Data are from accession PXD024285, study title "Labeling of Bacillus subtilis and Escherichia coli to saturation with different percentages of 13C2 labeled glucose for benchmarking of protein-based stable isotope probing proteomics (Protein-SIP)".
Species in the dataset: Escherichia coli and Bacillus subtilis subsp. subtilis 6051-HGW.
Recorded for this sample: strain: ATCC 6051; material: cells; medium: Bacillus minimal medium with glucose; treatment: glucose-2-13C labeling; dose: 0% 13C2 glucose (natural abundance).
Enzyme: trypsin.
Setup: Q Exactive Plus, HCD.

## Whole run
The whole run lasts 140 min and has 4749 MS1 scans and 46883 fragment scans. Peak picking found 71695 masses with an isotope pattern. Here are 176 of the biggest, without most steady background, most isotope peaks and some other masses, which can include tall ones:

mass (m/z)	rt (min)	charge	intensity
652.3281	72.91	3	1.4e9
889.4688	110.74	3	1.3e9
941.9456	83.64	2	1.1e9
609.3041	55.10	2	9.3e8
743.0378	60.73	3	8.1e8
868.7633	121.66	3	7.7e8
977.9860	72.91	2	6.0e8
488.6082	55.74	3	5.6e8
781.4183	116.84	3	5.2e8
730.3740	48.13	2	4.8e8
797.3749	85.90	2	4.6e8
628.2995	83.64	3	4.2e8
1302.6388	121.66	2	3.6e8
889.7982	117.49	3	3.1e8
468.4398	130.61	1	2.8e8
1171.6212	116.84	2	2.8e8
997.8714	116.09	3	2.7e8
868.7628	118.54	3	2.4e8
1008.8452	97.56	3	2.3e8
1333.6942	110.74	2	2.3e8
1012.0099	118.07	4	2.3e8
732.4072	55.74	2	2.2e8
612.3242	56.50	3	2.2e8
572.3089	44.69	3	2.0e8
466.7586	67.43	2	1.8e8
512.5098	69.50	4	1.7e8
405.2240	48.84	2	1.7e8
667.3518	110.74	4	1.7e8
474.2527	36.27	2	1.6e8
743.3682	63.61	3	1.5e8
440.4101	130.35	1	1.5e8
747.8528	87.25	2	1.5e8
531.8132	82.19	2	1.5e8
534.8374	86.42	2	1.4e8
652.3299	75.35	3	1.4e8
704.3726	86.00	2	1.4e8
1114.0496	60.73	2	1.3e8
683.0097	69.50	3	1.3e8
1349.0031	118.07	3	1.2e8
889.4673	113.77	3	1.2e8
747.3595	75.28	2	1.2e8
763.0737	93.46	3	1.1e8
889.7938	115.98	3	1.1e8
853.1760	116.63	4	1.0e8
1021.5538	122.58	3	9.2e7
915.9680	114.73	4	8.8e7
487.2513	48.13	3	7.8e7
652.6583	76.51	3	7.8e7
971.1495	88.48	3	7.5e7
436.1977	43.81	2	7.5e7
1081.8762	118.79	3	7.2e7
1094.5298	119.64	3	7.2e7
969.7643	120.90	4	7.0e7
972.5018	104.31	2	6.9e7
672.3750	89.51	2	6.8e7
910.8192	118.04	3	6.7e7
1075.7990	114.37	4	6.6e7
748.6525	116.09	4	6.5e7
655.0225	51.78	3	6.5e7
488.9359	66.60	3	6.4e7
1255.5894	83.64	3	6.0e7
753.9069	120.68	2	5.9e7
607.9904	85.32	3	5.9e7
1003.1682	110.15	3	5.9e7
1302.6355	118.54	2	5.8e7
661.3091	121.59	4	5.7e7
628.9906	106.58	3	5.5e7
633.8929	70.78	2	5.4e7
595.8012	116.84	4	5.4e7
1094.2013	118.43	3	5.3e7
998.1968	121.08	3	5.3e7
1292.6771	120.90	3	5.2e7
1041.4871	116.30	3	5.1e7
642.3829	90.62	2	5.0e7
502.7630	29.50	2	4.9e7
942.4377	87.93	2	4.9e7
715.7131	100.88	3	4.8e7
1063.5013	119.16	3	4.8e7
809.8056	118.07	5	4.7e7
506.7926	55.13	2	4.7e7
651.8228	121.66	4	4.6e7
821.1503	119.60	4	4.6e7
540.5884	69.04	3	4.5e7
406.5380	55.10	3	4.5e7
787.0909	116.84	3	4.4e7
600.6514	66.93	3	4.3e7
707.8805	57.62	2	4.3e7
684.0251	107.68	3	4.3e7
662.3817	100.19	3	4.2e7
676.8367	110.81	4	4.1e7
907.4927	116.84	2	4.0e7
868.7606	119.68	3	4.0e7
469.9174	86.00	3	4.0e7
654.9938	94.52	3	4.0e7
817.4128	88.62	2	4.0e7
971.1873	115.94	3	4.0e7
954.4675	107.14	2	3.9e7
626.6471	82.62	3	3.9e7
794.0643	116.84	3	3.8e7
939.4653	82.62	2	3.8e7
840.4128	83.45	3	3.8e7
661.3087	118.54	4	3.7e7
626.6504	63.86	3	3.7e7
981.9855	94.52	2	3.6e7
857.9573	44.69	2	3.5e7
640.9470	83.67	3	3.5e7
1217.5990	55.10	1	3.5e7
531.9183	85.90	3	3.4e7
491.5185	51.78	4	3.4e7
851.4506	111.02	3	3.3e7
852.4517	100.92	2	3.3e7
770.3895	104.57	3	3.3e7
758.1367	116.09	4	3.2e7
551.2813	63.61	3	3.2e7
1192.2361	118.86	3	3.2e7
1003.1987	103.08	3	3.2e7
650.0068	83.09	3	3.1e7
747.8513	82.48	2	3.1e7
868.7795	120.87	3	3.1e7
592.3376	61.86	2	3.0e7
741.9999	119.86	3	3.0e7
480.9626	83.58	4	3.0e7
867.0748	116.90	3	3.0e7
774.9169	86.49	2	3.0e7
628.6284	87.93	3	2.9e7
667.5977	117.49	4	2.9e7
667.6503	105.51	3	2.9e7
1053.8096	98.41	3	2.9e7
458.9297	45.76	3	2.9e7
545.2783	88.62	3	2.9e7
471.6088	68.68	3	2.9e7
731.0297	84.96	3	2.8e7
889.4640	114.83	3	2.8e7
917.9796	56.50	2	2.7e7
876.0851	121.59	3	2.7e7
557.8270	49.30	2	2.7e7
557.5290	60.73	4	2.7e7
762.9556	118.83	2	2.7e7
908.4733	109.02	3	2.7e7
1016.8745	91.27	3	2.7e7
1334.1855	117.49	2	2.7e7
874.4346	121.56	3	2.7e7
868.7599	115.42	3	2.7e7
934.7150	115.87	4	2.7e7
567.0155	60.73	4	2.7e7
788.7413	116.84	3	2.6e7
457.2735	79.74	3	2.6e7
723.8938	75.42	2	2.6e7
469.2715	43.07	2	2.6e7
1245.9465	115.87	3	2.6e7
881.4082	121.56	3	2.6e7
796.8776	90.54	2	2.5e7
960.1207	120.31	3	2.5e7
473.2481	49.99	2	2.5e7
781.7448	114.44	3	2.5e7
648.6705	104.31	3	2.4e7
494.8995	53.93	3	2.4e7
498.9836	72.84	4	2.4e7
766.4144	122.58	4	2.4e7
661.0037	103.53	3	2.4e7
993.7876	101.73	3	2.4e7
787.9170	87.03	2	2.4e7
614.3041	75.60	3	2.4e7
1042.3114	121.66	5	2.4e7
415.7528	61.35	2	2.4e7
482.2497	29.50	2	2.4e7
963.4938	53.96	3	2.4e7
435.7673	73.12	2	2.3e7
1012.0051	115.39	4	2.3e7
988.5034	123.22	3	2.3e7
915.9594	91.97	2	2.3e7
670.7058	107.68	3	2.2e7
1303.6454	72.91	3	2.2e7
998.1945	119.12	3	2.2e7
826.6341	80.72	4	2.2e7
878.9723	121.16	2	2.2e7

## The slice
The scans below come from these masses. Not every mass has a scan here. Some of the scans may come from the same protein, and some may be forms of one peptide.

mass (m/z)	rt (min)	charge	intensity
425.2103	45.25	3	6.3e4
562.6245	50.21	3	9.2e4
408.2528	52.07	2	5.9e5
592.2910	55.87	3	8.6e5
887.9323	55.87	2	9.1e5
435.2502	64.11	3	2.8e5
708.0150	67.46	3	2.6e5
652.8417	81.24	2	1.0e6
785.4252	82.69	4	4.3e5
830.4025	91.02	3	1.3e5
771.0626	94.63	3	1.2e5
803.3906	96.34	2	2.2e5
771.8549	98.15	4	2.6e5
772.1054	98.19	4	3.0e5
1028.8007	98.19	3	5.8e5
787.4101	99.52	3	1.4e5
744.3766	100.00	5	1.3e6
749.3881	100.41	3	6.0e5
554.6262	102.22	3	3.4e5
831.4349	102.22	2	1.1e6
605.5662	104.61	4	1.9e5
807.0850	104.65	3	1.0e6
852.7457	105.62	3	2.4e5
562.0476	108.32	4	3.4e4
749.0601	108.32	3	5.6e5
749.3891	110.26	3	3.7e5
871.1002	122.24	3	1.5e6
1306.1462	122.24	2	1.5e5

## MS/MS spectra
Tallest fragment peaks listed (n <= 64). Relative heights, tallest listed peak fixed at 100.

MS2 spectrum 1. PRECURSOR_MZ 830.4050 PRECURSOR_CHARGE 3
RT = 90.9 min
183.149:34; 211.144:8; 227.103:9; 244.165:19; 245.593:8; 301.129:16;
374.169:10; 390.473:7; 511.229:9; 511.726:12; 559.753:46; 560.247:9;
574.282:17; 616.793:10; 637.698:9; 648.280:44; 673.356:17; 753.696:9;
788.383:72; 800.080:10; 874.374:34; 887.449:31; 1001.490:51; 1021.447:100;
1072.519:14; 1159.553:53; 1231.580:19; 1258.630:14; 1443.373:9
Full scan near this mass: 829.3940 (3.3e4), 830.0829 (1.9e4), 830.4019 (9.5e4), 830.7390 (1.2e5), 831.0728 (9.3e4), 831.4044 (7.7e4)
Assignment: YHFEAPEFPIVSANVDVSNEPK
How sure: 99%
Protein: Trifunctional nucleotide phosphoesterase protein YfkN (yfkN, O34313)
Fragment ions:
183.149 int. PI-CO
211.144 int. PI
227.103 int. PE
244.165 y2
301.129 b2
374.169 int. PEF
511.229 b8²⁺
559.753 b9²⁺
574.282 y5
648.280 b5
673.356 y6
788.383 y7
874.374 b7
887.449 y8
1001.490 y9
1021.447 b8
1072.519 y10
1159.553 y11
1231.580 b10
1258.630 y12

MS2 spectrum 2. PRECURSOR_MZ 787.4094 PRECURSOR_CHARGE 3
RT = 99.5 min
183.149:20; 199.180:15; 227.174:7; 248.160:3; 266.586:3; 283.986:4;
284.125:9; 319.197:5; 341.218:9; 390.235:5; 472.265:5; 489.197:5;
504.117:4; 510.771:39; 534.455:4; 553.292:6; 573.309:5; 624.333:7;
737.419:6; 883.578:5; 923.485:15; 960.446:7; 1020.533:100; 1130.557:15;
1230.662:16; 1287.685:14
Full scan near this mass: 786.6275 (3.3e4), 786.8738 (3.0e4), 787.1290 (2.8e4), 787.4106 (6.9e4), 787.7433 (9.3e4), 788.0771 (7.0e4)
Assignment: IINMTSGQDLGPLPGELAYAATK
How sure: 99%
Protein: Uncharacterized oxidoreductase YjdA (yjdA, O31642)
Fragment ions:
199.180 a2
227.174 b2
248.160 y2
284.125 int. PGE
319.197 y3
341.218 b3
390.235 y4
510.771 y10²⁺
553.292 y5
573.309 b5
624.333 y6
737.419 y7
923.485 y9
960.446 b9
1020.533 y10
1130.557 b11
1230.662 y12
1287.685 y13

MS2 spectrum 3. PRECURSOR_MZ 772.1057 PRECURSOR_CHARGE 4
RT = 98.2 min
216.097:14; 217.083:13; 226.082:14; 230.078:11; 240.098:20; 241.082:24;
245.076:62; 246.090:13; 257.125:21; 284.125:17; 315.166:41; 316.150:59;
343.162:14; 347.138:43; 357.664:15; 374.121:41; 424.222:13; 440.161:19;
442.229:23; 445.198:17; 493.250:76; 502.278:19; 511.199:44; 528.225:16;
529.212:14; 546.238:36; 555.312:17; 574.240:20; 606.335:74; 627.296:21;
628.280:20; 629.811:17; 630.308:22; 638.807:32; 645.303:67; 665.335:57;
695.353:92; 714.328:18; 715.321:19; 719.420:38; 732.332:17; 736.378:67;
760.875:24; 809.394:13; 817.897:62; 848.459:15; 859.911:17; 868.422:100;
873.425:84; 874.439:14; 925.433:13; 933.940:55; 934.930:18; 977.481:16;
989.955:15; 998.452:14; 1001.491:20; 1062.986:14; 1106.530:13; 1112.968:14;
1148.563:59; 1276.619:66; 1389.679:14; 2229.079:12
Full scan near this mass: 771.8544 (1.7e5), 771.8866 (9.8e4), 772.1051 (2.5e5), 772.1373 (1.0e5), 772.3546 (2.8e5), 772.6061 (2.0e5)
Assignment: QQMSAVSLDEEMTNMIQFQHAYNAAAR via the M+1 peak
How sure: 99%
Protein: Flagellar hook-associated protein 1 (flgK, P39810)
Fragment ions:
216.097 int. TN
217.083 int. DE-CO
240.098 b2-NH3
245.076 int. DE
246.090 int. NM
257.125 b2
316.150 int. SLD
347.138 int. QMS
374.121 int. DEE
502.278 y5
528.225 b5-H2O
529.212 b5-NH3
546.238 b5
627.296 b6-H2O
628.280 b6-NH3
630.308 y11-NH3²⁺
638.807 y11²⁺
645.303 b6
665.335 y6
695.353 y12²⁺
714.328 b7-H2O
732.332 b7
736.378 y7
760.875 y13²⁺
809.394 y14-NH3²⁺
817.897 y14²⁺
859.911 y15-NH3²⁺
868.422 y15²⁺
873.425 y8
925.433 y16-NH3²⁺
933.940 y16²⁺
989.955 y17-NH3²⁺
998.452 y17²⁺
1001.491 y9
1062.986 y18²⁺
1148.563 y10
1276.619 y11

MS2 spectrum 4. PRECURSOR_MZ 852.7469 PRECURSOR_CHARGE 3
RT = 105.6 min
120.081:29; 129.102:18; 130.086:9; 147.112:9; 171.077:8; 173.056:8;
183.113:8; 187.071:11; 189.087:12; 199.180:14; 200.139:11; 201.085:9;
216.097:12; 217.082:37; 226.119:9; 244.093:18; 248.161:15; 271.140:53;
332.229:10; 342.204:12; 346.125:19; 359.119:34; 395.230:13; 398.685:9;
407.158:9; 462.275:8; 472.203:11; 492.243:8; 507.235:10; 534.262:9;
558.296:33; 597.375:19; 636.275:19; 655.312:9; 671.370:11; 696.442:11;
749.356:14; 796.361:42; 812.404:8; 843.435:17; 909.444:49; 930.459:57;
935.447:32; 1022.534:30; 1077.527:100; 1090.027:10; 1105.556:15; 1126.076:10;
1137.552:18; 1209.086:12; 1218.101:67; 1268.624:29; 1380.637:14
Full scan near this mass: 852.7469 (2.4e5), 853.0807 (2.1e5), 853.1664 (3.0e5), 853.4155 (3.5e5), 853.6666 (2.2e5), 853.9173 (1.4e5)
Assignment: SETNHNILLDAGDVFSGDLYFTK
How sure: 99%
Protein: Trifunctional nucleotide phosphoesterase protein YfkN (yfkN, O34313)
Fragment ions:
120.081 immonium F
129.102 y1-H2O
130.086 y1-NH3
147.112 y1
173.056 int. GD
187.071 int. DA
189.087 a2
216.097 int. TN
217.082 b2
244.093 int. DAG
248.161 y2
271.140 y4-NH3²⁺
342.204 int. LLD
359.119 int. DAGD
395.230 y3
398.685 b7²⁺
407.158 int. FSGD
558.296 y4
671.370 y5
796.361 b7
843.435 y7
909.444 b8
930.459 y8
1022.534 b9
1077.527 y9
1137.552 b10
1380.637 b13

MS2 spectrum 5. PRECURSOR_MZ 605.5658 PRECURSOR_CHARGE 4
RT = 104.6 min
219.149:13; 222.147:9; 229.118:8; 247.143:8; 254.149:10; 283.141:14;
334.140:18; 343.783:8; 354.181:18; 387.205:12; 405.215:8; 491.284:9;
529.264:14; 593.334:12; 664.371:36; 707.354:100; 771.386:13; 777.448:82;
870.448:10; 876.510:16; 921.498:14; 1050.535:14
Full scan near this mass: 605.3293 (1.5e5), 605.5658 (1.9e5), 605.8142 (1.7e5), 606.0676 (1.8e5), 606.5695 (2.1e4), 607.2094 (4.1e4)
Assignment: AKDDVIEVEGTIVETLPNAMFK
How sure: 90%
Protein: Translation initiation factor IF-1 (infA, P20458)
Fragment ions:
229.118 int. EV
283.141 int. PNA
354.181 y6²⁺
529.264 b5
707.354 y6
771.386 b7
870.448 b8
921.498 y8
1050.535 y9
Likely also present: ADFVIALFGEK (2+), giving b3 334.140, y5 593.334, y6 664.371, y7 777.448

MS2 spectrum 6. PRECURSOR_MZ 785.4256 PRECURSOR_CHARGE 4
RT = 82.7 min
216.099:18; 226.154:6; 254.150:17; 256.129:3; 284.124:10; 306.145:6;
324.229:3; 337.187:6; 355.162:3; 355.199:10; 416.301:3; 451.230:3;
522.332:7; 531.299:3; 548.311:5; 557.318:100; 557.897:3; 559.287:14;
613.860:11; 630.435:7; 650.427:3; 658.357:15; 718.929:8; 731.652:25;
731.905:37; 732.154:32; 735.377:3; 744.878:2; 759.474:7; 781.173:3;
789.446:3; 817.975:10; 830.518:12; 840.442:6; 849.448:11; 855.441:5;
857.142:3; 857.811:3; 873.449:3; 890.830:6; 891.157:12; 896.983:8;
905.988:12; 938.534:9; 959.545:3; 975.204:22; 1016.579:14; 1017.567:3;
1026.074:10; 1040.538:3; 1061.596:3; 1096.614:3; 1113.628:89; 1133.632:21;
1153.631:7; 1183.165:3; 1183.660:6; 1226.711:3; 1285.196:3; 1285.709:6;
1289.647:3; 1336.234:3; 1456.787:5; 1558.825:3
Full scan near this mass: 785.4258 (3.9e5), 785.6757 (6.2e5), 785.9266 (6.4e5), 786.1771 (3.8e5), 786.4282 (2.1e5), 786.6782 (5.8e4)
Assignment: NTPGVTGFVGSAGSGSKPTPLLPGEAETILKR
How sure: 99%
Protein: Transcription termination/antitermination protein NusG (nusG, Q06795)
Fragment ions:
216.099 b2
226.154 int. KP
254.150 int. PGV
256.129 int. TPG
284.124 int. PGE
306.145 int. TGF
324.229 int. PLL
355.162 int. PGEA
355.199 int. TPGV
416.301 y3
451.230 b5-H2O
522.332 int. PTPLL
548.311 y10-H2O²⁺
557.318 y10²⁺
559.287 int. PGVTGF
613.860 y11²⁺
630.435 y5
718.929 y13²⁺
731.652 y30⁴⁺
731.905 y30⁴⁺ 13C
732.154 y30⁴⁺ 13C2
759.474 y6
781.173 parent-NH3⁴⁺
817.975 y15²⁺
830.518 y7
855.441 b9-H2O
857.142 y26³⁺
873.449 b9
890.830 y27³⁺
891.157 y27³⁺ 13C
959.545 y8
975.204 y30³⁺
1016.579 y9
1017.567 y20-NH3²⁺
1026.074 y20²⁺
1061.596 y21²⁺
1096.614 y10-NH3
1113.628 y10
1133.632 y23²⁺
1183.165 y24²⁺
1183.660 y24²⁺ 13C
1226.711 y11
1285.196 y26²⁺

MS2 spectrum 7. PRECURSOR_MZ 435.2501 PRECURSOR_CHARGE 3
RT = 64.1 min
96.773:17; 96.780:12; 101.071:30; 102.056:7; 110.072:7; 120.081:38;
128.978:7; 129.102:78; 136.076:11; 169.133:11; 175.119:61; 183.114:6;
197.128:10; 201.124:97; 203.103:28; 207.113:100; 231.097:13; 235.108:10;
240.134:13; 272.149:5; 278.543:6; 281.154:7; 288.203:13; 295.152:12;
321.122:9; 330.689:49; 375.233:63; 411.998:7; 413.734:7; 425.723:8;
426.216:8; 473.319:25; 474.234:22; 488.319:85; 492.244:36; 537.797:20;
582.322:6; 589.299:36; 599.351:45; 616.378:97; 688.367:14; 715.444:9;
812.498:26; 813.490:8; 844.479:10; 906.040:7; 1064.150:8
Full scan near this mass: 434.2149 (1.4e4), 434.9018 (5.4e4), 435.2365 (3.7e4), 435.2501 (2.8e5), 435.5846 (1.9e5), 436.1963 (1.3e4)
Assignment: SFKEPVQLSLR
How sure: 99%
Protein: Trifunctional nucleotide phosphoesterase protein YfkN (yfkN, O34313)
Fragment ions:
101.071 immonium Q
102.056 immonium E
120.081 immonium F
169.133 int. PV-CO
175.119 y1
183.114 int. LS-H2O
197.128 int. PV
201.124 int. LS
207.113 a2
235.108 b2
288.203 y2
295.152 b5²⁺
375.233 y3
474.234 b4-H2O
488.319 y4
492.244 b4
589.299 b5
599.351 y5-NH3
616.378 y5
688.367 b6
715.444 y6
812.498 y7

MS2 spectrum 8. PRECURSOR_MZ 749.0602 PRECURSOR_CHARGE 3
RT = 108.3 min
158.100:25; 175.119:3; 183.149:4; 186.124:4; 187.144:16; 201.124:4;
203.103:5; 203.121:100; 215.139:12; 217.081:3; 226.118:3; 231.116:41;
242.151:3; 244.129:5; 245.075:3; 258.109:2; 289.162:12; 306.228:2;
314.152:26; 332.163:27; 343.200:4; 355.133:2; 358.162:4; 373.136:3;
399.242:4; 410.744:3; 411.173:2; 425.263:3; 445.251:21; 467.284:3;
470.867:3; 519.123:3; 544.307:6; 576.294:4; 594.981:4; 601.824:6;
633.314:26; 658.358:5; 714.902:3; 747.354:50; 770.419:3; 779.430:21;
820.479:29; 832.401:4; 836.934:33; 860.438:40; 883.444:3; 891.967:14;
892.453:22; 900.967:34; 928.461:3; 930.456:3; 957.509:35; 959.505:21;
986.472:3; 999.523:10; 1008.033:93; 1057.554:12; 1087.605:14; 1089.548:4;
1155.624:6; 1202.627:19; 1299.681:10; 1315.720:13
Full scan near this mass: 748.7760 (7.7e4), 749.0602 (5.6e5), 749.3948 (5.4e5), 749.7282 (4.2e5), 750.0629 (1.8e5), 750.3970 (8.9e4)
Assignment: MVTLQDELLDKVINGMGVGGR
How sure: 99%
Protein: Flagellar hook-associated protein 1 (flgK, P39810)
Fragment ions:
175.119 y1
187.144 int. TL-CO
201.124 int. VT
203.121 a2
215.139 int. TL
217.081 int. DE-CO
231.116 b2
242.151 int. LQ
244.129 int. DK
245.075 int. DE
289.162 y3
314.152 b3-H2O
332.163 b3
343.200 int. TLQ
358.162 int. DEL
373.136 int. QDE
445.251 b4
544.307 y11²⁺
576.294 y6
601.824 y12²⁺
633.314 y7
658.358 y13²⁺
714.902 y14²⁺
747.354 y8
770.419 y15-H2O²⁺
779.430 y15²⁺
836.934 y16²⁺
860.438 y9
891.967 b16-H2O²⁺
892.453 b16-NH3²⁺
900.967 b16²⁺
930.456 b8
957.509 y18²⁺
959.505 y10
999.523 y19-NH3²⁺
1008.033 y19²⁺
1057.554 y20²⁺
1087.605 y11
1202.627 y12
1315.720 y13

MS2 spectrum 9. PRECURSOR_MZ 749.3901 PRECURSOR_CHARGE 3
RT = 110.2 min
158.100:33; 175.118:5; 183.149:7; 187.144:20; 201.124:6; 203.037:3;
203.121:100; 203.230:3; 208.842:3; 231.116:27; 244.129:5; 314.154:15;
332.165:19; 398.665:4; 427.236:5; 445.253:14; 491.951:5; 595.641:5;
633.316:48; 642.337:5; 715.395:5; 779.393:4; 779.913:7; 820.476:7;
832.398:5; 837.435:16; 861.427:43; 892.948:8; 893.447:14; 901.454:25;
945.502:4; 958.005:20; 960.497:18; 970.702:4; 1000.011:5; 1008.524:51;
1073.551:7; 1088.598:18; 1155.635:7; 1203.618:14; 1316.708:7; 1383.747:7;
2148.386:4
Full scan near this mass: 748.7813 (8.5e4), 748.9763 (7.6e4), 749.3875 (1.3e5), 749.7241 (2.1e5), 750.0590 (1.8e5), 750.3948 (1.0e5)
Compared with scan 8, the neutral mass is about 0.99 Da heavier. The peaks in common include scan 8's b2, b3, b4, y1 and y7. Shifted by that mass, divided by the ion's charge: scan 8's b16²⁺ to 901.454, y9 to 861.427, y10 to 960.497, y11 to 1088.598, y12 to 1203.618.
Assignment: MVTLQDELLDKVIN(+0.98)GMGVGGR
How sure: 98%
Protein: Flagellar hook-associated protein 1 (flgK, P39810)
Fragment ions:
175.118 y1
201.124 int. VT
203.121 a2
231.116 b2
244.129 int. DK
314.154 b3-H2O
332.165 b3
427.236 b4-H2O
445.253 b4
633.316 y7
715.395 y14²⁺
779.913 y15²⁺
837.435 y16²⁺
861.427 y9
892.948 b16-NH3²⁺
893.447 b16-NH3²⁺ 13C
901.454 b16²⁺
958.005 y18²⁺
960.497 y10
1000.011 y19-NH3²⁺
1008.524 y19²⁺
1088.598 y11
1203.618 y12
1316.708 y13

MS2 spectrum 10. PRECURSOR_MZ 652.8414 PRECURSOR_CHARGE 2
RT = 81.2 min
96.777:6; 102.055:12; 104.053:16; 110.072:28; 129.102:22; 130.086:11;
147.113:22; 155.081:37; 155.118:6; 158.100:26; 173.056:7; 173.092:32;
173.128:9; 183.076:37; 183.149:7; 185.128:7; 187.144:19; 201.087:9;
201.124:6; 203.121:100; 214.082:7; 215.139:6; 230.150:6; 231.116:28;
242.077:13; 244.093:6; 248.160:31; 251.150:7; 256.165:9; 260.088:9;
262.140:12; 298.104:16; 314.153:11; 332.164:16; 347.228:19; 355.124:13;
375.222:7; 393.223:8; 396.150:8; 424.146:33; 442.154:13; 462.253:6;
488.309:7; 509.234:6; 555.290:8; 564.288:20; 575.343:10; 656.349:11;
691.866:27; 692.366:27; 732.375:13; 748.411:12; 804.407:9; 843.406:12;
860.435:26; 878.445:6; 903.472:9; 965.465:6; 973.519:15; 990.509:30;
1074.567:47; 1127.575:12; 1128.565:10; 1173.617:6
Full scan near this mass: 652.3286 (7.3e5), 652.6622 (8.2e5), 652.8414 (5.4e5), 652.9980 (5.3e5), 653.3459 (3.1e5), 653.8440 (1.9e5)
Against scan 8, the neutral mass is about 940.49 Da lighter. Shared peaks include scan 8's b2 and b3. Shifted by that mass: scan 8's y11 to 147.113 (y1 here), y12 to 262.140 (y2 here), y13 to 375.222 (y3 here).
Assignment: MVTLQDELLDK
How sure: 99%
Protein: Flagellar hook-associated protein 1 (flgK, P39810)
Fragment ions:
102.055 immonium E
104.053 immonium M
129.102 y1-H2O
130.086 y1-NH3
147.113 y1
203.121 a2
231.116 b2
262.140 y2
314.153 b3-H2O
332.164 b3
375.222 y3
488.309 y4
555.290 b5-H2O
732.375 y6
843.406 y7-NH3
860.435 y7
973.519 y8
1074.567 y9
Likely also present: EADGSIAALHSVNDLDVTK (3+), giving b2 201.087, y2 248.160, y3 347.228, y4 462.253, y5 575.343, y7 804.407, y8 903.472, b10 965.465, y9 990.509, y10 1127.575

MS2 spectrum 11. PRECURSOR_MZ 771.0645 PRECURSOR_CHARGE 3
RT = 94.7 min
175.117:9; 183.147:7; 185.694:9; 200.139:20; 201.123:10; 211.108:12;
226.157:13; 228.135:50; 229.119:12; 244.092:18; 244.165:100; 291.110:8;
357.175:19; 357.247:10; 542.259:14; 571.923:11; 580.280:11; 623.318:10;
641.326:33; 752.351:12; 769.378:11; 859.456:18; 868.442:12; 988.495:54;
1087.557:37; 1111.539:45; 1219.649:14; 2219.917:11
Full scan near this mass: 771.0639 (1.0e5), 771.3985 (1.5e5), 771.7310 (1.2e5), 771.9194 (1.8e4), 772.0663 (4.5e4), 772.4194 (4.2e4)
Assignment: NLEGQVQVQDIVESANETIPK
How sure: 99%
Protein: Trifunctional nucleotide phosphoesterase protein YfkN (yfkN, O34313)
Fragment ions:
200.139 a2
201.123 int. DI-CO
211.108 b2-NH3
226.157 y2-H2O
228.135 b2
229.119 int. DI
244.092 int. QD
244.165 y2
357.175 b3
357.247 y3
542.259 b5
623.318 b6-H2O
641.326 b6
752.351 b7-NH3
769.378 b7
859.456 y8
868.442 b8
988.495 y9
1087.557 y10
1111.539 b10

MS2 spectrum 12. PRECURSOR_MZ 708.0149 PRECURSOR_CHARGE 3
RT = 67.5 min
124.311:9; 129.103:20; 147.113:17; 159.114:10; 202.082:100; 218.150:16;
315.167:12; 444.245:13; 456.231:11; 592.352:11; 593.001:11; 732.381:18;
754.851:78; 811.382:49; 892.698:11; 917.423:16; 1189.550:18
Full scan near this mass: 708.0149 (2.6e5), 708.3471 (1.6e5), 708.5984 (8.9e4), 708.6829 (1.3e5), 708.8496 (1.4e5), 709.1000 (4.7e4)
Assignment: SNLSVLPIDEHTEENPEAK
How sure: 90%
Protein: Trifunctional nucleotide phosphoesterase protein YfkN (yfkN, O34313)
Fragment ions:
129.103 y1-H2O
147.113 y1
202.082 b2
218.150 y2
315.167 b3
444.245 y4
754.851 y13²⁺
811.382 y14²⁺
917.423 y8

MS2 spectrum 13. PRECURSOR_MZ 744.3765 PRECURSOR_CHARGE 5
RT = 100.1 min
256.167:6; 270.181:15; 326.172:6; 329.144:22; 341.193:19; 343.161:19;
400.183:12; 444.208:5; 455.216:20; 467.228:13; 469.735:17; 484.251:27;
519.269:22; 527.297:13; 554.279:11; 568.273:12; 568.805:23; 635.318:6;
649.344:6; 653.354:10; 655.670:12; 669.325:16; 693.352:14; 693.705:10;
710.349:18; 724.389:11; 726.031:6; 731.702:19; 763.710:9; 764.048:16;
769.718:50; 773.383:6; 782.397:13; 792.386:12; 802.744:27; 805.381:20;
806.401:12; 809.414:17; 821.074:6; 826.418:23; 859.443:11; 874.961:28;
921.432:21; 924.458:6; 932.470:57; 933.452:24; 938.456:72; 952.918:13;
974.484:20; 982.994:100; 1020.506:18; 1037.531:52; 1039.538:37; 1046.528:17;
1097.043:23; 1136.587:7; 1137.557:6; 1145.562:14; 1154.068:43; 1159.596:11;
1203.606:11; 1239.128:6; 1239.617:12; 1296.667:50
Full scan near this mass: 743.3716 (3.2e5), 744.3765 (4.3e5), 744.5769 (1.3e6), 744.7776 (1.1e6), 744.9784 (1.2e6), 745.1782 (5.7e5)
Assignment: no peptide assigned

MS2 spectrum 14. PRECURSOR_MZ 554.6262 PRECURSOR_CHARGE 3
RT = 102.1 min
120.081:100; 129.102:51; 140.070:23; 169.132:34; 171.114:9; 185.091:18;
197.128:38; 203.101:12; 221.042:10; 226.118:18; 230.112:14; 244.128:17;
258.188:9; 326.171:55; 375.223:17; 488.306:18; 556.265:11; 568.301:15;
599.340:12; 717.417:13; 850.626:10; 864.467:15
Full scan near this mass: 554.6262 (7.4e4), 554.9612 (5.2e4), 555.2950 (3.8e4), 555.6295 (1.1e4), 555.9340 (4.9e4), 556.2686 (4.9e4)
Assignment: ETPVELEFTQIDKL
How sure: 90%
Protein: Transcription termination/antitermination protein NusG (nusG, Q06795)
Fragment ions:
120.081 immonium F
203.101 a2
326.171 int. PVE
375.223 y3
488.306 y4
556.265 b5
568.301 int. PVELE
599.340 y5-NH3
717.417 y6
864.467 y7

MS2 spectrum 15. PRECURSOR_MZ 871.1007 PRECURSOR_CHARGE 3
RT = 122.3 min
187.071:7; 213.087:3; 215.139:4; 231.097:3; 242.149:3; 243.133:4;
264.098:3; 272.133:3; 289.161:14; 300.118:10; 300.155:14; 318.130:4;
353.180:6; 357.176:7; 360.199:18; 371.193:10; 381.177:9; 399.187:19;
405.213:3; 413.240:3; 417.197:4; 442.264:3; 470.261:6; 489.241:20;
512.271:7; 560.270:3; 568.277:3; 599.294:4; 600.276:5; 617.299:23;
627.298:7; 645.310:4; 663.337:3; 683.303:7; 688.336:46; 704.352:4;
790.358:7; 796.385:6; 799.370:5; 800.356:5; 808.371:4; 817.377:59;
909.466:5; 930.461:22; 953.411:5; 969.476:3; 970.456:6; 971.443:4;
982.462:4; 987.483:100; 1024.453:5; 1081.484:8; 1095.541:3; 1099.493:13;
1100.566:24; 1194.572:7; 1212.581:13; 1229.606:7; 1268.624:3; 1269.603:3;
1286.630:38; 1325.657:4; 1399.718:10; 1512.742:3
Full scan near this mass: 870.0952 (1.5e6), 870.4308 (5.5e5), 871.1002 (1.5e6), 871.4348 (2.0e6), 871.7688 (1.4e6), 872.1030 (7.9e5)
Assignment: ETSVLDYYAGLIGELGIEAQEANR
How sure: 99%
Protein: Flagellar hook-associated protein 1 (flgK, P39810)
Fragment ions:
187.071 int. GE
213.087 b2-H2O
215.139 int. EL-CO
231.097 b2
242.149 int. AGL
243.133 int. EL
272.133 y2-NH3
289.161 y2
300.118 b3-H2O
300.155 int. IGE
318.130 b3
357.176 int. GELG
360.199 y3
371.193 int. GIEA
399.187 b4-H2O
405.213 int. YAGL
413.240 int. LIGE
417.197 b4
489.241 y4
512.271 b5-H2O
599.294 y5-H2O
600.276 y5-NH3
617.299 y5
627.298 b6-H2O
645.310 b6
688.336 y6
790.358 b7-H2O
799.370 y7-H2O
800.356 y7-NH3
808.371 b7
817.377 y7
930.461 y8
969.476 y9-H2O
970.456 y9-NH3
987.483 y9
1024.453 b9-H2O
1081.484 b10-H2O
1099.493 b10
1100.566 y10
1194.572 b11-H2O
1212.581 b11
1229.606 y11
1268.624 y12-H2O
1269.603 y12-NH3
1286.630 y12
1325.657 b12
1399.718 y13

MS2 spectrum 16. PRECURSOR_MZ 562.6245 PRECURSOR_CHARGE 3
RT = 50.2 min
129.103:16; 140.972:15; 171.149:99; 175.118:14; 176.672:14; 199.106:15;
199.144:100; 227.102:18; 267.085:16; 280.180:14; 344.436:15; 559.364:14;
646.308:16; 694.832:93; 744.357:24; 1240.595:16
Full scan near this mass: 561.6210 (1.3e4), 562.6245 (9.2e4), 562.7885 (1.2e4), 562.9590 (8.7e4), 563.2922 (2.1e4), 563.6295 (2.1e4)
Assignment: VVVPEEEETDIKNGK
How sure: 90%
Protein: Transcription termination/antitermination protein NusG (nusG, Q06795)
Fragment ions:
129.103 y1-H2O
171.149 a2
199.106 int. PE-CO
199.144 b2
227.102 int. PE
280.180 y5²⁺
559.364 y5
646.308 y11²⁺
694.832 y12²⁺
744.357 y13²⁺
1240.595 b11

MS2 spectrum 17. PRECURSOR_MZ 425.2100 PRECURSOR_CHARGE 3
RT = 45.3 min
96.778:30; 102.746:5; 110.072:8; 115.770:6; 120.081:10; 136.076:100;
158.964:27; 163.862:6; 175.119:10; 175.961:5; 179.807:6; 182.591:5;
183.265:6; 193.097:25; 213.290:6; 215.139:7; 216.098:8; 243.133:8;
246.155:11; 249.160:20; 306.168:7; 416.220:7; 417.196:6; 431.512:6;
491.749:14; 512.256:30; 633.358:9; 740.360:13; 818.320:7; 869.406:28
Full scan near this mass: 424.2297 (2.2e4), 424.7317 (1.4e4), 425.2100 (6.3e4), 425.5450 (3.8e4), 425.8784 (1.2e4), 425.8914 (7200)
Assignment: AGYIEEVHEAR
How sure: 99%
Protein: HTH-type transcriptional repressor RghR (rghR, O32236)
Fragment ions:
110.072 immonium H
136.076 immonium Y
175.119 y1
215.139 int. IE-CO
243.133 int. IE
246.155 y2
306.168 y5²⁺
491.749 y8²⁺
512.256 y4
740.360 y6
869.406 y7

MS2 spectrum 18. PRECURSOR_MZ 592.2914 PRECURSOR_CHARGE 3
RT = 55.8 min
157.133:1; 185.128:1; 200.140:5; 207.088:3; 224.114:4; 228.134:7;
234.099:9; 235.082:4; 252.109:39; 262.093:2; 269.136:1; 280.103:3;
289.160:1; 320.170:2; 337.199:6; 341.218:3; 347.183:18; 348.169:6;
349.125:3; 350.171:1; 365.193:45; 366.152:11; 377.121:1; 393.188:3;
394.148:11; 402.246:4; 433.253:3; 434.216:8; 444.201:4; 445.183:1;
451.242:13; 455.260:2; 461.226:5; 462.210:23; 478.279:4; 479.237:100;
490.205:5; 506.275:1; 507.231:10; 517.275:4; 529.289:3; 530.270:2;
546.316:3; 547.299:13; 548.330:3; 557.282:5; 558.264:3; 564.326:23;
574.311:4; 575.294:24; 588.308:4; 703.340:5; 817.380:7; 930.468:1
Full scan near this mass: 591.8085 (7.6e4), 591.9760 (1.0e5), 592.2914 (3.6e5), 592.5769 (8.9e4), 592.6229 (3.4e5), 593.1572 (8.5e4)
Assignment: LASNTETQLNDADINR
How sure: 90%
Protein: Flagellar hook-associated protein 1 (flgK, P39810)
Fragment ions:
157.133 a2
185.128 b2
289.160 y2
402.246 y3
517.275 y4
588.308 y5
703.340 y6
817.380 y7
930.468 y8

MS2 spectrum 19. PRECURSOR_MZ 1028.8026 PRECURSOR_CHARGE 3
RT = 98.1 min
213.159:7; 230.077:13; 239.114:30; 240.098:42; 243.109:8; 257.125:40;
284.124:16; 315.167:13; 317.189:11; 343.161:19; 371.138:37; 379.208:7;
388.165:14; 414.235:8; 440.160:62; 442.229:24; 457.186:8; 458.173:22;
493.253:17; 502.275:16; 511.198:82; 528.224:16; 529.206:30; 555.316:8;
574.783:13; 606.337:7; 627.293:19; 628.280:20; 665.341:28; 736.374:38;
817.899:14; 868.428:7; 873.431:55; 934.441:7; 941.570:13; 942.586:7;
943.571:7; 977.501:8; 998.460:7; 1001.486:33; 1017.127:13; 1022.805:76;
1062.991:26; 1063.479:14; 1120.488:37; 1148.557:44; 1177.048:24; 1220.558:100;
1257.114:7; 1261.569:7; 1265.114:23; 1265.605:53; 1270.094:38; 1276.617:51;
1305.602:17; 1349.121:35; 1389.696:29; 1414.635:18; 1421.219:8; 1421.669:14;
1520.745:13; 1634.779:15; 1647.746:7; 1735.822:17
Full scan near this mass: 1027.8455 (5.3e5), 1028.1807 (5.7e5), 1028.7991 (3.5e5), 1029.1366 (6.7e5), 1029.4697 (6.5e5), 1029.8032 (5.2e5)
Assignment: QQMSAVSLDEEMTNMIQFQHAYNAAAR
How sure: 99%
Protein: Flagellar hook-associated protein 1 (flgK, P39810)
Fragment ions:
239.114 b2-H2O
240.098 b2-NH3
257.125 b2
317.189 y3
371.138 b3-NH3
388.165 b3
457.186 b4-H2O
458.173 b4-NH3
502.275 y5
528.224 b5-H2O
529.206 b5-NH3
574.783 y10²⁺
627.293 b6-H2O
628.280 b6-NH3
665.341 y6
736.374 y7
817.899 y14²⁺
868.428 y15²⁺
873.431 y8
998.460 y17²⁺
1001.486 y9
1022.805 parent-H2O³⁺
1062.991 y18²⁺
1120.488 y19²⁺
1148.557 y10
1177.048 y20²⁺
1220.558 y21²⁺
1261.569 y22-NH3²⁺
1270.094 y22²⁺
1276.617 y11
1305.602 y23²⁺
1349.121 y24²⁺
1389.696 y12
1414.635 y25²⁺
1520.745 y13
1634.779 y14
1735.822 y15

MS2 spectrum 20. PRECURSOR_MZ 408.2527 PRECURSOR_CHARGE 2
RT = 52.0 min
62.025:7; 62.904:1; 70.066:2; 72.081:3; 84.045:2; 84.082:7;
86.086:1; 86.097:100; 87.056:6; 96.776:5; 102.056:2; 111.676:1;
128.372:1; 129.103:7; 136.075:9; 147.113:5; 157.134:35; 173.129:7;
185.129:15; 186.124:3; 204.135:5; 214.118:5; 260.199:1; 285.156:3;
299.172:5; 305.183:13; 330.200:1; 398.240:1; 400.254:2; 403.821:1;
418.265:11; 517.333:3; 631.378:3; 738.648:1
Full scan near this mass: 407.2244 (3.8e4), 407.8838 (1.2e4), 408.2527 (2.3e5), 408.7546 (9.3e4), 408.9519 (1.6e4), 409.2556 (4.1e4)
Assignment: LANVLTGK
How sure: 99%
Protein: Flagellar hook-associated protein 1 (flgK, P39810)
Fragment ions:
72.081 immonium V
84.082 immonium K-NH3
86.097 immonium L/I
87.056 immonium N
129.103 y1-H2O
147.113 y1
157.134 a2
185.129 b2
186.124 y2-H2O
204.135 y2
214.118 int. NV
285.156 int. ANV
299.172 b3
305.183 y3
398.240 b4
400.254 y4-H2O
418.265 y4
517.333 y5
631.378 y6

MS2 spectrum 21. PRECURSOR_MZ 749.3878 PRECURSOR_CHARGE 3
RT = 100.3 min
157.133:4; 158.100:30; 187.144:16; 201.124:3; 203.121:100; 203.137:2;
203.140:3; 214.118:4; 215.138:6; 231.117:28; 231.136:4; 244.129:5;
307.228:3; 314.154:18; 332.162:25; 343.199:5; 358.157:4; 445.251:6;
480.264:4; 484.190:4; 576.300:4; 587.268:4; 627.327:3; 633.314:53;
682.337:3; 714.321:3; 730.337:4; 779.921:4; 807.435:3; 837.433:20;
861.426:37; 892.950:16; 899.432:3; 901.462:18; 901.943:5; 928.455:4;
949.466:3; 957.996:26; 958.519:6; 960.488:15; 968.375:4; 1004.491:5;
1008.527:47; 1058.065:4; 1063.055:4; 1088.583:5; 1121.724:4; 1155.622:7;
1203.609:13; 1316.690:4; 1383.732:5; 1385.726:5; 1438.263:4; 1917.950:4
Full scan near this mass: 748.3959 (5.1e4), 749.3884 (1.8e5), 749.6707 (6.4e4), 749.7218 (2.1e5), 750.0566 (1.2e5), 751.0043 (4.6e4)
The same precursor as scan 9, but 10 min earlier. The peaks in common include that scan's y10, y11, y12, y13, y15²⁺, y16²⁺, y18²⁺ and y19²⁺.
Assignment: MVTLQDELLDKVIN(+0.98)GMGVGGR
How sure: 95%
Protein: Flagellar hook-associated protein 1 (flgK, P39810)
Fragment ions:
187.144 int. TL-CO
201.124 int. VT
203.121 a2
214.118 int. GVG
215.138 int. TL
231.117 b2
244.129 int. DK
314.154 b3-H2O
332.162 b3
343.199 int. TLQ
445.251 b4
576.300 y6
633.314 y7
779.921 y15²⁺
807.435 b14²⁺
837.433 y16²⁺
861.426 y9
892.950 b16-NH3²⁺
901.462 b16²⁺
957.996 y18²⁺
960.488 y10
1008.527 y19²⁺
1058.065 y20²⁺
1088.583 y11
1203.609 y12
1316.690 y13
1385.726 b12

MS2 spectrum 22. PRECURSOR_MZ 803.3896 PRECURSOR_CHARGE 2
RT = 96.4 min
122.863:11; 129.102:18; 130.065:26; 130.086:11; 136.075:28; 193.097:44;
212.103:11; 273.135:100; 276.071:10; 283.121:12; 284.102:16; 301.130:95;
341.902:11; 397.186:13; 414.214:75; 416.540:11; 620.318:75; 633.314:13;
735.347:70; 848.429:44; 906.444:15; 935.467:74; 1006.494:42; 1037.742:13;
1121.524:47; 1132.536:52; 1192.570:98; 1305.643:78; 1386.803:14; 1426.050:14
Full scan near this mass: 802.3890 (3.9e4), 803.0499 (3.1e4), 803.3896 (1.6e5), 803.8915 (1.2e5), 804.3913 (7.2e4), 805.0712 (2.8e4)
Assignment: none found

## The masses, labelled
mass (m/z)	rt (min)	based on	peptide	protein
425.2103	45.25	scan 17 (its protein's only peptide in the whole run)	AGYIEEVHEAR	rghR (rests on one peptide)
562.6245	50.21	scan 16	VVVPEEEETDIKNGK	nusG
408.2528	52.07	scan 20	LANVLTGK	flgK
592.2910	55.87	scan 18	LASNTETQLNDADINR	flgK
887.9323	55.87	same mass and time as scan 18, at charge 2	LASNTETQLNDADINR	flgK
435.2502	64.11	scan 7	SFKEPVQLSLR	yfkN
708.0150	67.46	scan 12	SNLSVLPIDEHTEENPEAK	yfkN
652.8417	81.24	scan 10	MVTLQDELLDK	flgK
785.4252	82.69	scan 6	NTPGVTGFVGSAGSGSKPTPLLPGEAETILKR	nusG
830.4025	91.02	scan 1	YHFEAPEFPIVSANVDVSNEPK	yfkN
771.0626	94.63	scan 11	NLEGQVQVQDIVESANETIPK	yfkN
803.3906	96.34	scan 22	unknown	-
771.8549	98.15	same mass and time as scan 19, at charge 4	QQMSAVSLDEEMTNMIQFQHAYNAAAR	flgK
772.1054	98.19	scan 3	QQMSAVSLDEEMTNMIQFQHAYNAAAR via the M+1 peak	flgK
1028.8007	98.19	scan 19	QQMSAVSLDEEMTNMIQFQHAYNAAAR	flgK
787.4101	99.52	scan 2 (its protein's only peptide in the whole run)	IINMTSGQDLGPLPGELAYAATK	yjdA (rests on one peptide)
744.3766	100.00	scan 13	unknown	-
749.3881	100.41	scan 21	MVTLQDELLDKVIN(+0.98)GMGVGGR	flgK
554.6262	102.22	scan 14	ETPVELEFTQIDKL	nusG
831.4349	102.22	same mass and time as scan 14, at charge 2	ETPVELEFTQIDKL	nusG
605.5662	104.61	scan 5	AKDDVIEVEGTIVETLPNAMFK	infA
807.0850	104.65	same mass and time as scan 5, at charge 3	AKDDVIEVEGTIVETLPNAMFK	infA
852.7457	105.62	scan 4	SETNHNILLDAGDVFSGDLYFTK	yfkN
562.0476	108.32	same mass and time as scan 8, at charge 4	MVTLQDELLDKVINGMGVGGR	flgK
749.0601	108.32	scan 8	MVTLQDELLDKVINGMGVGGR	flgK
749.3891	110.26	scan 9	MVTLQDELLDKVIN(+0.98)GMGVGGR	flgK
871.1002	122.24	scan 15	ETSVLDYYAGLIGELGIEAQEANR	flgK
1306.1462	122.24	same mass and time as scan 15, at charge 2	ETSVLDYYAGLIGELGIEAQEANR	flgK

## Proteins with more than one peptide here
- Scans 1, 4, 7, 11 and 12: 5 peptides of Trifunctional nucleotide phosphoesterase protein YfkN (yfkN, O34313). These scans cover residues 215-235, 696-718, 767-788, 942-960 and 1293-1303 of its 1462 residues.
- Scans 3, 8, 9, 10, 15, 18, 19, 20 and 21: 6 peptides of Flagellar hook-associated protein 1 (flgK, P39810). These scans cover residues 406-413 and 420-507 of its 507 residues.
- Scans 6, 14 and 16: 3 peptides of Transcription termination/antitermination protein NusG (nusG, Q06795). These scans cover residues 38-52, 81-112 and 164-177 of its 177 residues.